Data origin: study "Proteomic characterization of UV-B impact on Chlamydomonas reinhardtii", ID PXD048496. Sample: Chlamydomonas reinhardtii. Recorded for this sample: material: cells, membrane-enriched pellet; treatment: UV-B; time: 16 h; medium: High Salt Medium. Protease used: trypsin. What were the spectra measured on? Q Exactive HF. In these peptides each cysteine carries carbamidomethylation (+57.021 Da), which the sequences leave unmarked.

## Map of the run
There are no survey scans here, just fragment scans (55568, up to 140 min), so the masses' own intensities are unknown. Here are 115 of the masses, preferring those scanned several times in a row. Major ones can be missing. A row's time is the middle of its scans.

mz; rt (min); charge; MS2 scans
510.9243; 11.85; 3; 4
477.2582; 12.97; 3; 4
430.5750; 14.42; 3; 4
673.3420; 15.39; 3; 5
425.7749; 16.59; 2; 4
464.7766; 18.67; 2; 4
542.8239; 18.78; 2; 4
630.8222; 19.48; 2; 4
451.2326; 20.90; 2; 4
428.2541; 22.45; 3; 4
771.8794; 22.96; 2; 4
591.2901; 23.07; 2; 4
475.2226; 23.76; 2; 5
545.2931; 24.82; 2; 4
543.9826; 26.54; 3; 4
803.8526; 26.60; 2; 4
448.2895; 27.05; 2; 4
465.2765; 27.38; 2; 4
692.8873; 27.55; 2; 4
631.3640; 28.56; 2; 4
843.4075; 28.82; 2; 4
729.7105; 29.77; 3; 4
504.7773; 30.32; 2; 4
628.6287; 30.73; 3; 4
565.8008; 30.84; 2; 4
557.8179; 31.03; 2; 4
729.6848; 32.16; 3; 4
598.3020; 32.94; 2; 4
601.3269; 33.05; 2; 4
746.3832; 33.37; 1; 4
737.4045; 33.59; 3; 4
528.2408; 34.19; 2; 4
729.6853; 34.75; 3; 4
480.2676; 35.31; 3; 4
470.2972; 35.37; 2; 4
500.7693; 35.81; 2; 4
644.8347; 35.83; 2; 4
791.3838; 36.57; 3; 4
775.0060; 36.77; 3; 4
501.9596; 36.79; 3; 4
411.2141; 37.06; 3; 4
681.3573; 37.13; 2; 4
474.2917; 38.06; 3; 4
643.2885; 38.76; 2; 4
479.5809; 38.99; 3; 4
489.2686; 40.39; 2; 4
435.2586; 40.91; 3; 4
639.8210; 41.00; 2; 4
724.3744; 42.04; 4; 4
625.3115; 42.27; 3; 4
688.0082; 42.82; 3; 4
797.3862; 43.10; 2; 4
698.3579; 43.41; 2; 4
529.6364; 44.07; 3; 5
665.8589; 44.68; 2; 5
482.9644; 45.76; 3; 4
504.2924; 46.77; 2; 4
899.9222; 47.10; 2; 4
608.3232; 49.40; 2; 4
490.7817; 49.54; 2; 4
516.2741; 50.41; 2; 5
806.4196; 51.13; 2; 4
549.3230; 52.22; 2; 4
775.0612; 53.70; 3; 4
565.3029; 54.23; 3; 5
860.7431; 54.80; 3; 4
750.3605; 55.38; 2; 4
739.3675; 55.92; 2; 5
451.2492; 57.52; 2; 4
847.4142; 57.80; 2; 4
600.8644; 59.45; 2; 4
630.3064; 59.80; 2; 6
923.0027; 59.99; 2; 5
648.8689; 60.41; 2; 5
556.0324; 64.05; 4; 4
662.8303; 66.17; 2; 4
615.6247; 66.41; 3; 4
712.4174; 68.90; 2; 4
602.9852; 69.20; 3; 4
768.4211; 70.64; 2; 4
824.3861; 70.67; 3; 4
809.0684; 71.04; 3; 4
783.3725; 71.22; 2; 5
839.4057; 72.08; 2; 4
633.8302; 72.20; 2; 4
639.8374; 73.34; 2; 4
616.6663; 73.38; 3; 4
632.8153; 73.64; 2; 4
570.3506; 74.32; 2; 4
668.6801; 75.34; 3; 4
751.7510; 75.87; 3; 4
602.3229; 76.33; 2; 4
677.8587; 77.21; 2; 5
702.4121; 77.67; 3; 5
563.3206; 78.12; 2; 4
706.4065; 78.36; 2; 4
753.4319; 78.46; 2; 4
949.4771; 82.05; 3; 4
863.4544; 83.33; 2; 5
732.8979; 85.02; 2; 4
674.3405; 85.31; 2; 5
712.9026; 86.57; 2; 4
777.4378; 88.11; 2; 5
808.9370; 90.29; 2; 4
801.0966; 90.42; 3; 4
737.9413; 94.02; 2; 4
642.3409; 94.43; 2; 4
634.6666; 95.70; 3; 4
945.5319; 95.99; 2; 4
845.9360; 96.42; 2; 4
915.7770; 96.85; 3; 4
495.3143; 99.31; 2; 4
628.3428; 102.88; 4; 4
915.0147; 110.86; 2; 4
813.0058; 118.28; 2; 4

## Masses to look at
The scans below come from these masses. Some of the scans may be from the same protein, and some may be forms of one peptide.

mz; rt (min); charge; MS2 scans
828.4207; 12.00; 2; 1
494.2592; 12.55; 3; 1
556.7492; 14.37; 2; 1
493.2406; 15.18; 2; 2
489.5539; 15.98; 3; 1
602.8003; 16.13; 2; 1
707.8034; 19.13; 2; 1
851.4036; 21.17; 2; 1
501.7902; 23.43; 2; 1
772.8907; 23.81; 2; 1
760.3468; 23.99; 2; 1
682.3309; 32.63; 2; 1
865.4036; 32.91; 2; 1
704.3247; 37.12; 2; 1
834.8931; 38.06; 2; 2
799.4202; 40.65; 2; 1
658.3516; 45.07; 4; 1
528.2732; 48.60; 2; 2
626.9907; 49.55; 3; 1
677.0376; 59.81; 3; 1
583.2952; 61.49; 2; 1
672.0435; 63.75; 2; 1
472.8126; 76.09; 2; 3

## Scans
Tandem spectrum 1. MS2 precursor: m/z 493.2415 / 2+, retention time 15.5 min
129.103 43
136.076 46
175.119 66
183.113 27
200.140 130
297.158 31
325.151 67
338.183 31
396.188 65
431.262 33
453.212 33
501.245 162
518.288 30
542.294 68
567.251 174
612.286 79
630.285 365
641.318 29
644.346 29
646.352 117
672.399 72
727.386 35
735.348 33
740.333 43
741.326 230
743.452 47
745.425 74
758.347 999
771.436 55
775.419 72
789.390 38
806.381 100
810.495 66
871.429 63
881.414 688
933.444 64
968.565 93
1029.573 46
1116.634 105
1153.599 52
Assigned peaks: 758.347 y5; 630.285 y4; 741.326 y5-NH3; 501.245 y3; 200.140 a2; 175.119 y1; 871.429 y6; 136.076 immonium Y; 740.333 y5-H2O; 338.183 y2
Top hit: NLQEYYR
Assignment confidence: near certain
Likely also present: DLSHNPAALQAAAAK (3+), giving 431.262 y5; 453.212 b4; 567.251 b5; 672.399 y7; 806.381 b8

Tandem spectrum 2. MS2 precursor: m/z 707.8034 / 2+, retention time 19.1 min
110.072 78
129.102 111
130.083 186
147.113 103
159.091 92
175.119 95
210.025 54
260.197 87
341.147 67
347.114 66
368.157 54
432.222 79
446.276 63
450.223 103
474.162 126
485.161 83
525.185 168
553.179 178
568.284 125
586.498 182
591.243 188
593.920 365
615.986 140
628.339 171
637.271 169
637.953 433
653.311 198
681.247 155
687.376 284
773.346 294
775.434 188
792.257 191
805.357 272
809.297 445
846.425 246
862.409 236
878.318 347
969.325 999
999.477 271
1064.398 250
Assigned peaks: 969.325 b8; 809.297 b7; 999.477 y7; 862.409 y6; 553.179 b5; 525.185 a5; 681.247 b6; 129.102 y1-H2O; 147.113 y1; 159.091 immonium W; 260.197 y2; 485.161 b8^2; 110.072 immonium H; 446.276 y3
Top hit: CGSQ(-nh3)HQQCWLK
Assignment confidence: likely

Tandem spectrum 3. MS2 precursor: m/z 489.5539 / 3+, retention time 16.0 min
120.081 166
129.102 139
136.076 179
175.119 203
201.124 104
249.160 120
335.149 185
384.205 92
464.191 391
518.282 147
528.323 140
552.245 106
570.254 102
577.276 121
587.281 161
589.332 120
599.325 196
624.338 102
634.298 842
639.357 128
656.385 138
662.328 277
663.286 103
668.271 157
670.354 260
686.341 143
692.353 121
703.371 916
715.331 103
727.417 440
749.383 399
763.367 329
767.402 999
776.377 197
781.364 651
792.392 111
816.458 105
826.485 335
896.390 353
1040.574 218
Assigned peaks: 634.298 y5; 781.364 y6; 464.191 y3; 896.390 y7; 175.119 y1; 335.149 y2; 136.076 immonium Y; 120.081 immonium F; 668.271 b5-H2O; 577.276 y4
Top hit: (fo)-HYNKDFGIECR
Assignment confidence: likely
Competing matches: HYNK(fo)DFGIECR [long shot]
The fragments leave the site open.

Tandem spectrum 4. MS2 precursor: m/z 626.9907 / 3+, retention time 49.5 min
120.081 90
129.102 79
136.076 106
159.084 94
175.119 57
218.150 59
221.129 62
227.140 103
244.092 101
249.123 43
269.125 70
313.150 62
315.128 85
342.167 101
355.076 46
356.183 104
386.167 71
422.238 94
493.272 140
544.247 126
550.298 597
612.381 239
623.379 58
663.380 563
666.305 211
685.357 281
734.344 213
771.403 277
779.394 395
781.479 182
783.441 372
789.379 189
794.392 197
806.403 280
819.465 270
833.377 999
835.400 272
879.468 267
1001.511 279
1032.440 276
Assigned peaks: 550.298 y6; 663.380 y7; 819.465 y9; 493.272 y5; 244.092 b3; 422.238 y4; 120.081 immonium F; 315.128 b4; 129.102 y1-H2O; 386.167 b5; 218.150 y2
Top hit: ADGAAASATTAATGVLGAGFAK
Assignment confidence: very likely

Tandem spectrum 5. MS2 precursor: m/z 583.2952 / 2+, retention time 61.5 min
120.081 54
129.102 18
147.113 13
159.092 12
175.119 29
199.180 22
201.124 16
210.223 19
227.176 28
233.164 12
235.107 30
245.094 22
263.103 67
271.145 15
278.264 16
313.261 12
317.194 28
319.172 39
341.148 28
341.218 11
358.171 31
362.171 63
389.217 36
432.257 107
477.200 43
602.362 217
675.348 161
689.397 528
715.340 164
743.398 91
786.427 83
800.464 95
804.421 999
Assigned peaks: 804.421 y8; 689.397 y7; 602.362 y6; 432.257 y4; 263.103 b2; 362.171 b3; 120.081 immonium F; 477.200 b4; 319.172 y3; 235.107 a2; 175.119 y1; 227.176 internal-IL; 199.180 internal-IL-CO; 245.094 b2-H2O; 201.124 internal-LS
Top hit: (fo)-SFVDSGILSGR
Assignment confidence: very likely

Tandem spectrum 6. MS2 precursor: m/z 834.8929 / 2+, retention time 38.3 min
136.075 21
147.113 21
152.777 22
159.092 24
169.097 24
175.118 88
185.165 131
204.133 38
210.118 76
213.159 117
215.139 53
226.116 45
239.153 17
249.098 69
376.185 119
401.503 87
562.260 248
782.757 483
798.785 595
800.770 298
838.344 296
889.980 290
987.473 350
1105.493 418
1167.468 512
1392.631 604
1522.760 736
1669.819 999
Assigned peaks: 1392.631 y13-CH4SO; 838.344 y7; 562.260 y5; 185.165 a2; 376.185 y4; 213.159 b2; 204.133 y2; 159.092 immonium W; 147.113 y1
Top hit: VLTSTSEIEM(ox)WGDGK
Assignment confidence: very likely

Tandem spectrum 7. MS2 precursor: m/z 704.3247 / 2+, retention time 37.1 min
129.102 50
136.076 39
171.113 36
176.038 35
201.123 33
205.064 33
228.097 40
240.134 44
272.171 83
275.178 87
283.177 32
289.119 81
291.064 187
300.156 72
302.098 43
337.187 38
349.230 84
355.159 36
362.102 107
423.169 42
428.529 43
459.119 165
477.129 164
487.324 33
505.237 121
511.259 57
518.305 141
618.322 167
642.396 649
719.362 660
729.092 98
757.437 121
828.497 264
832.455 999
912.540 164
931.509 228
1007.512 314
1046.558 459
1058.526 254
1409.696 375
Assigned peaks: 832.455 y7; 719.362 y6; 1046.558 y9; 291.064 b2; 618.322 y5; 459.119 b4-H2O; 477.129 b4; 505.237 y4; 362.102 b3; 302.098 internal-DAD; 176.038 b1
Top hit: (fo)-M(ox)DADVLTIENSR
Assignment confidence: very likely

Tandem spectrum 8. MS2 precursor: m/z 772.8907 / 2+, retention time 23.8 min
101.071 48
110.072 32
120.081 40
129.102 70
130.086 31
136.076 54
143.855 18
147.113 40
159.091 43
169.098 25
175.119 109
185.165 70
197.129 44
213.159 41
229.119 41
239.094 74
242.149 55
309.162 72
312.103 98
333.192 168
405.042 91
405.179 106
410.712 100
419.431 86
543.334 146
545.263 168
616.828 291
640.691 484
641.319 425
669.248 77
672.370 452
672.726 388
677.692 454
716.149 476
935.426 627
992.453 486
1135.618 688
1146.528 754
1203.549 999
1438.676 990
Assigned peaks: 1203.549 y12; 1146.528 y11; 935.426 y8; 992.453 y9; 545.263 y10^2; 333.192 y2; 185.165 a2; 129.102 y1-H2O; 101.071 immonium Q; 159.091 immonium W; 213.159 b2; 147.113 y1; 130.086 y1-NH3
Top hit: VLQGGPGGCSVAQWK with an M+1 precursor
Assignment confidence: near certain

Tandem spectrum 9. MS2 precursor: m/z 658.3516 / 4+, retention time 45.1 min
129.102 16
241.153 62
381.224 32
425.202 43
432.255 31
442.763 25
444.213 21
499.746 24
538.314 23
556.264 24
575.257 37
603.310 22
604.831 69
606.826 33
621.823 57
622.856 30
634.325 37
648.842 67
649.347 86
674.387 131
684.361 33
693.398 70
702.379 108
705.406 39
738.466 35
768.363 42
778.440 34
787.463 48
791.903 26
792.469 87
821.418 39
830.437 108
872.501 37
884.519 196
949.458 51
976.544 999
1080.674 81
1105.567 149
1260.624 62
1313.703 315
Assigned peaks: 884.519 y8; 674.387 y6; 1260.624 b12; 787.463 y7; 432.255 y4; 442.763 y8^2; 444.213 b5; 129.102 a2
Top hit: GVDATKYSHSTIVQTSAPIELGSLR
Assignment confidence: very likely

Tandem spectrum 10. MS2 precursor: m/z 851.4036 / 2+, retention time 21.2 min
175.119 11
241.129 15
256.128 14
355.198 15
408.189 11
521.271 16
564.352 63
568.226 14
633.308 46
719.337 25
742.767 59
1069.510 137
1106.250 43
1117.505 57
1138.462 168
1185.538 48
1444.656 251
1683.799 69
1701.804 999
Assigned peaks: 1701.804 p; 1444.656 y12; 1138.462 b10; 1069.510 y9; 564.352 y4; 633.308 b5; 241.129 b2-NH3; 175.119 y1
Top hit: TRPYDSSESDYLIR
Assignment confidence: very likely

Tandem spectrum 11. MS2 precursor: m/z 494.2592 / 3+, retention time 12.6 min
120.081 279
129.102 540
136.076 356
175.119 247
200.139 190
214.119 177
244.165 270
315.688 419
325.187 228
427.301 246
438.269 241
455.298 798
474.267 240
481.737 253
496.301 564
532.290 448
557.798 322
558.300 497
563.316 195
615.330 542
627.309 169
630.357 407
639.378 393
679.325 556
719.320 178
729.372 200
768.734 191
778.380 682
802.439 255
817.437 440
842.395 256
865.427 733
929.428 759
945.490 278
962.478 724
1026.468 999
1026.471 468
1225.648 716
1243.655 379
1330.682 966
Assigned peaks: 455.298 b4; 929.428 y7; 865.427 y7-CH4SO; 962.478 y8-CH4SO; 679.325 y5; 615.330 y5-CH4SO; 129.102 y1-H2O; 1026.471 y8; 532.290 y4; 639.378 b6; 136.076 immonium Y; 244.165 y2; 842.395 y6; 802.439 b7; 427.301 a4; 438.269 b4-NH3; 325.187 b3-NH3; 627.309 y10^2
Top hit: KVNIPSYM(ox)CKPK
Assignment confidence: near certain

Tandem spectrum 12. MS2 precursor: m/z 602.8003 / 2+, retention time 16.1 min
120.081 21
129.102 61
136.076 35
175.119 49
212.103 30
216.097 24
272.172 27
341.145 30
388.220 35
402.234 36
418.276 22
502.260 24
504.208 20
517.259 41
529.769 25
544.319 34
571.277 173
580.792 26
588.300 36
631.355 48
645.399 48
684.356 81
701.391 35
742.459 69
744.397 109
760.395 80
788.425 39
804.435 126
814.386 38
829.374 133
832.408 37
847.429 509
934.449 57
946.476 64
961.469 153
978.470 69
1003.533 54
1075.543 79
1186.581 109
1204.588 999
Assigned peaks: 1204.588 p; 847.429 y6-NH3; 571.277 y4-NH3; 961.469 y7-NH3; 684.356 y5-NH3; 1075.543 y8; 175.119 y1; 588.300 y4; 136.076 immonium Y; 701.391 y5; 341.145 b3; 272.172 y2; 529.769 y8-NH3^2; 504.208 b4
Top hit: (fo)-TPNYICRPR
Assignment confidence: very likely

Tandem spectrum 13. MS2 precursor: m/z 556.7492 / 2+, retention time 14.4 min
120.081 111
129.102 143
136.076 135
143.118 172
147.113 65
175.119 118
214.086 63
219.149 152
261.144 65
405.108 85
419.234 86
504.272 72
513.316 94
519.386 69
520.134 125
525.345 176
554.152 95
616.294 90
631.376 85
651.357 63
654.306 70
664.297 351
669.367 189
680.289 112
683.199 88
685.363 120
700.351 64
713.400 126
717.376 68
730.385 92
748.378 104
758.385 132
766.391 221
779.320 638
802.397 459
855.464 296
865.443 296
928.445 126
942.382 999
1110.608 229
Assigned peaks: 942.382 y7; 779.320 y6; 664.297 y5; 143.118 a2; 129.102 y1-H2O; 136.076 immonium Y; 520.134 internal-DCDE; 554.152 internal-YDCD; 405.108 internal-CDE; 504.272 y4; 147.113 y1
Top hit: AVYDCDEIK
Assignment confidence: near certain

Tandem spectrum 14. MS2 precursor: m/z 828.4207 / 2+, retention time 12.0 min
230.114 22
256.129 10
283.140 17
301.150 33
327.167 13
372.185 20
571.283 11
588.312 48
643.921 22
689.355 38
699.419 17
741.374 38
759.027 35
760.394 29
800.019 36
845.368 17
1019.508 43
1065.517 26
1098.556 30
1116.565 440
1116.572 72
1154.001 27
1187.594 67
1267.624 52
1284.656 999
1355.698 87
Assigned peaks: 1284.656 y14; 1116.565 y12; 1355.698 y15; 1187.594 y13; 1267.624 y14-NH3; 588.312 y6; 1019.508 y11; 689.355 y7; 301.150 b4; 1098.556 y12-H2O; 760.394 y8; 230.114 b3; 372.185 b5; 283.140 b4-H2O; 327.167 internal-APGT; 571.283 y6-NH3; 256.129 internal-PGT
Top hit: SAAAAPAPGTTATPGTTGR
Assignment confidence: near certain

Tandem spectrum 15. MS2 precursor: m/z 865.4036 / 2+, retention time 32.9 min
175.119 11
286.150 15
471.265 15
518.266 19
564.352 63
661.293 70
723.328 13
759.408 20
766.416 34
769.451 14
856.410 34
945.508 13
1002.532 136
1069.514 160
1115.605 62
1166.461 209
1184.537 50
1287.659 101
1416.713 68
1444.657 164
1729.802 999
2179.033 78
Assigned peaks: 1729.802 p; 1166.461 b10; 1444.657 y12; 1069.514 y9; 661.293 b5; 564.352 y4; 1184.537 y10; 766.416 y6; 286.150 b2; 175.119 y1
Top hit: (fo)-TRPYDSSESDYLIR
Assignment confidence: toss-up

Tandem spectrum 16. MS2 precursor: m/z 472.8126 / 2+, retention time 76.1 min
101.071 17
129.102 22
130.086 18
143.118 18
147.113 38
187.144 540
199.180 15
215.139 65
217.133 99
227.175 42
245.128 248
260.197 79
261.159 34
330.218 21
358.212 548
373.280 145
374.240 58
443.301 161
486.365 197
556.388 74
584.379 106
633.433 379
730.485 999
Assigned peaks: 730.485 y6; 358.212 internal-LPF; 187.144 a2; 633.433 y5; 245.128 internal-PF; 486.365 y4; 373.280 y3; 584.379 internal-PFILL; 217.133 internal-PF-CO; 260.197 y2; 215.139 b2; 227.175 internal-IL; 147.113 y1; 261.159 internal-FI; 129.102 y1-H2O; 130.086 y1-NH3; 199.180 internal-IL-CO
Top hit: TLPFILLK
Assignment confidence: near certain

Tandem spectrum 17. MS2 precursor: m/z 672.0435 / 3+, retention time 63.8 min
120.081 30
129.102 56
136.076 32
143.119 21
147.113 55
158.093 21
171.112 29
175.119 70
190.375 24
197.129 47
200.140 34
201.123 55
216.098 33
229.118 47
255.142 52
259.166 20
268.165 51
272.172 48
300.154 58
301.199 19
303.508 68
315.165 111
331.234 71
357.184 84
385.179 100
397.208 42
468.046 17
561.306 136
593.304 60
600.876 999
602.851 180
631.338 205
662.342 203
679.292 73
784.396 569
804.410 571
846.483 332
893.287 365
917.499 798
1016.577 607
Assigned peaks: 784.396 b9; 846.483 y8; 357.184 b8^2; 331.234 y3; 129.102 a2; 147.113 y1; 201.123 y2-NH3; 200.140 y2-H2O
Top hit: VGNKGGEAALTAVETATLLAK
Assignment confidence: very likely

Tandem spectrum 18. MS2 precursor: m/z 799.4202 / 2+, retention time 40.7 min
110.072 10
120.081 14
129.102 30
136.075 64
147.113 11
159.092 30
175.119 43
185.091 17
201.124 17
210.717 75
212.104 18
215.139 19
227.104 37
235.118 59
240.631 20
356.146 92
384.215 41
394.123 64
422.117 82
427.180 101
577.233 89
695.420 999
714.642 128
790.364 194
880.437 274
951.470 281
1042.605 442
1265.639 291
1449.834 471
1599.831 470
Assigned peaks: 695.420 y7; 1042.605 y10; 427.180 b4; 356.146 b3; 175.119 y1; 227.104 b2; 110.072 immonium H
Top hit: (fo)-TPEAEPHLPPALAAR
Assignment confidence: long shot

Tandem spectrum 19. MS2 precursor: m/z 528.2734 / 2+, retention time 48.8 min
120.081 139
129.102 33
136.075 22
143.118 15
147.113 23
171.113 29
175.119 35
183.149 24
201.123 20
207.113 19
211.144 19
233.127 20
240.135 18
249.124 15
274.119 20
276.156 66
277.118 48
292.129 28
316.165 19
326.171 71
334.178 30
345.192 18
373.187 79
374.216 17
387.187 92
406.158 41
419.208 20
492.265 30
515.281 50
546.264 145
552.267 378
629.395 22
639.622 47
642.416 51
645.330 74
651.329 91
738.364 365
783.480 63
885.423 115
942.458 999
Assigned peaks: 942.458 y8; 552.267 y4; 738.364 y6; 120.081 immonium F; 387.187 y3-H2O; 651.329 y5; 326.171 y5^2; 276.156 y2; 277.118 internal-FE; 129.102 y1-H2O; 334.178 internal-FSV; 171.113 b2; 292.129 internal-GFS; 147.113 y1; 274.119 internal-GFS-H2O; 316.165 internal-FSV-H2O; 143.118 a2; 249.124 internal-FE-CO
Top hit: IGFSVFEEK
Assignment confidence: near certain

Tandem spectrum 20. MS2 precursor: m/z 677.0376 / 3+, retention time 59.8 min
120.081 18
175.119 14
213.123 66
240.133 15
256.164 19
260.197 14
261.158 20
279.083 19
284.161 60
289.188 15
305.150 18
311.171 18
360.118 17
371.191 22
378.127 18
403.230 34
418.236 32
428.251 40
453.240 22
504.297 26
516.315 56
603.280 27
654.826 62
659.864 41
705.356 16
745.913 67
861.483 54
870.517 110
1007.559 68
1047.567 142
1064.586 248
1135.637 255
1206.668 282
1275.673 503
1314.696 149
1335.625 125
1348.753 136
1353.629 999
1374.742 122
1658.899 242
Assigned peaks: 1206.668 y12; 1135.637 y11; 1064.586 y10; 1658.899 y18; 1047.567 y10-NH3; 1348.753 y14; 870.517 y8; 1007.559 y9; 745.913 y16^2; 213.123 b2; 284.161 b3; 504.297 y9^2; 371.191 b4; 256.164 a3; 311.171 internal-PAAA; 240.133 internal-PAA; 175.119 y1
Top hit: (fo)-LAASPAAAAAAAGHGAVVQLQR
Assignment confidence: very likely

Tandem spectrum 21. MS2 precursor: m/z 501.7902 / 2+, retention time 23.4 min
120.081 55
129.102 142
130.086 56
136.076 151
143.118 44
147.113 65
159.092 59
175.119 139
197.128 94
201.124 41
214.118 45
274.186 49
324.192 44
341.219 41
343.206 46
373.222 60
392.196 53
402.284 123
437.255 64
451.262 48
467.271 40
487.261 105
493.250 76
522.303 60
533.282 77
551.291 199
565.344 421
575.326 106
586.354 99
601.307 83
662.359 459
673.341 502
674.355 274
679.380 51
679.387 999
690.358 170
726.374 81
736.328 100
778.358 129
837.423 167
Assigned peaks: 679.387 y5; 662.359 y5-NH3; 565.344 y4; 136.076 immonium Y; 129.102 y1-H2O; 402.284 y3; 197.128 a2; 601.307 b5; 533.282 internal-NYVR; 147.113 y1; 130.086 y1-NH3; 214.118 internal-VN; 324.192 b3
Top hit: (pyro)-QLVNYVRK
Assignment confidence: near certain

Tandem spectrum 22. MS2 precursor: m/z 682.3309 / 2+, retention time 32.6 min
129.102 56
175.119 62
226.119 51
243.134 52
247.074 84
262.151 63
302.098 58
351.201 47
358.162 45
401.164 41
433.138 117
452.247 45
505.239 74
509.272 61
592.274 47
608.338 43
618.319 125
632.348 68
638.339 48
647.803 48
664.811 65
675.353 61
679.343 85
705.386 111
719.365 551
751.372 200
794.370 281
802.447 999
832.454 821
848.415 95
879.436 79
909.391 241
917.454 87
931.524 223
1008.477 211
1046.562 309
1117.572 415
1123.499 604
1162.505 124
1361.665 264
Compared with scan 7, the neutral mass is about 43.99 Da lighter. Shared peaks include that scan's y4, y5, y6, y7 and y9. Moved by the same mass: scan 7's b2 to 247.074, b4 to 433.138.
Assigned peaks: 832.454 y7; 719.365 y6; 1117.572 y10; 1046.562 y9; 931.524 y8; 618.319 y5; 433.138 b4; 247.074 b2; 505.239 y4; 262.151 y2; 175.119 y1; 302.098 internal-DAD; 243.134 internal-IE; 401.164 internal-DADV
Top hit: MDADVLTIENSR
Assignment confidence: near certain

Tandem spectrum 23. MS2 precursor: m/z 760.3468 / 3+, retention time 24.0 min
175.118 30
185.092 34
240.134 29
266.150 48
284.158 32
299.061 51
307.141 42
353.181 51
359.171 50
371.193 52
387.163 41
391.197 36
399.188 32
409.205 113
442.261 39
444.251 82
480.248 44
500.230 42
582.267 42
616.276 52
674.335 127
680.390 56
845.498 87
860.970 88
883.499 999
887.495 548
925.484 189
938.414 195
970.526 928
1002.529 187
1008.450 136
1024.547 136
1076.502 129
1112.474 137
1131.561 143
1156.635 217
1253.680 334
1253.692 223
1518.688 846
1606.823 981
Assigned peaks: nothing assigned
Top hit: none found

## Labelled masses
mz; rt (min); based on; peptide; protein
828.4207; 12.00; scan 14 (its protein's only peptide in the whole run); SAAAAPAPGTTATPGTTGR; Steroid 5-alpha reductase C-terminal domain-containing protein (A0A2K3DJC3) (rests on one peptide)
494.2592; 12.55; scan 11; KVNIPSYM(ox)CKPK; rps4
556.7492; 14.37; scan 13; AVYDCDEIK; Uncharacterized protein (A0A2K3E6U0)
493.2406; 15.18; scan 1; NLQEYYR; rps4
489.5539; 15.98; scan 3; (fo)-HYNKDFGIECR (site uncertain); NAD-dependent epimerase/dehydratase domain-containing protein (A8HPS2)
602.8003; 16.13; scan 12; (fo)-TPNYICRPR; rps4
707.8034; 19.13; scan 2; CGSQ(-nh3)HQQCWLK (uncertain); Uncharacterized protein (A0A2K3E6U0), if the peptide is right
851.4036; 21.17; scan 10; TRPYDSSESDYLIR; rps4
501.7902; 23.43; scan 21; (pyro)-QLVNYVRK; rps4
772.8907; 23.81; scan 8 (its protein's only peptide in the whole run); VLQGGPGGCSVAQWK with an M+1 precursor; Steroid 5-alpha reductase C-terminal domain-containing protein (A0A2K3DJC3) (rests on one peptide)
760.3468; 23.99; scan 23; unknown; -
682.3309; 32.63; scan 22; MDADVLTIENSR; 5-methyltetrahydropteroyltriglutamate--homocysteine S-methyltransferase (A8JH37)
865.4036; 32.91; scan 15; (fo)-TRPYDSSESDYLIR (only a guess); rps4, if the peptide is right
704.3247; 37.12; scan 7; (fo)-M(ox)DADVLTIENSR; 5-methyltetrahydropteroyltriglutamate--homocysteine S-methyltransferase (A8JH37)
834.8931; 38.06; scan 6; VLTSTSEIEM(ox)WGDGK; NAD-dependent epimerase/dehydratase domain-containing protein (A8HPS2)
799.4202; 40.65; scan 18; (fo)-TPEAEPHLPPALAAR (only a guess); 5-methyltetrahydropteroyltriglutamate--homocysteine S-methyltransferase (A8JH37), if the peptide is right
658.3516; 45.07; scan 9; GVDATKYSHSTIVQTSAPIELGSLR; NAD-dependent epimerase/dehydratase domain-containing protein (A8HPS2)
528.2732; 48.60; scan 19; IGFSVFEEK; eIF-4F 25 kDa subunit (A8IXR5)
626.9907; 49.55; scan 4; ADGAAASATTAATGVLGAGFAK; Uncharacterized protein (A0A2K3DVC5)
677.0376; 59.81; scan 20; (fo)-LAASPAAAAAAAGHGAVVQLQR; 5-methyltetrahydropteroyltriglutamate--homocysteine S-methyltransferase (A8JH37)
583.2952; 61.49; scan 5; (fo)-SFVDSGILSGR; 5-methyltetrahydropteroyltriglutamate--homocysteine S-methyltransferase (A8JH37)
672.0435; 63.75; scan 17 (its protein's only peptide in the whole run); VGNKGGEAALTAVETATLLAK; 6,7-dimethyl-8-ribityllumazine synthase (A8I8Z1) (rests on one peptide)
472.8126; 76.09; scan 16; TLPFILLK; rps4

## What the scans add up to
- Scans 1, 10, 11, 12, 16 and 21: 6 peptides of Small ribosomal subunit protein uS4c (rps4, P48270). These scans cover residues 55-68, 85-92, 143-154, 172-178, 190-197 and 227-235 of its 257 residues. Scan 15 may belong here too.
- Scans 3, 6 and 9: 3 peptides of NAD-dependent epimerase/dehydratase domain-containing protein (CHLRE_01g019250v5, A8HPS2). These scans cover residues 191-201, 230-244 and 351-375 of its 384 residues.
- Scans 5, 7, 20 and 22: 3 peptides of 5-methyltetrahydropteroyltriglutamate--homocysteine S-methyltransferase (CHLRE_03g180750v5, A8JH37). These scans cover residues 386-407, 676-687 and 729-739 of its 815 residues. Scan 18 may belong here too.
- Scans 8 and 14: 2 peptides of Steroid 5-alpha reductase C-terminal domain-containing protein (CHLRE_07g325450v5, A0A2K3DJC3). These scans cover residues 88-106 and 316-330 of its 631 residues.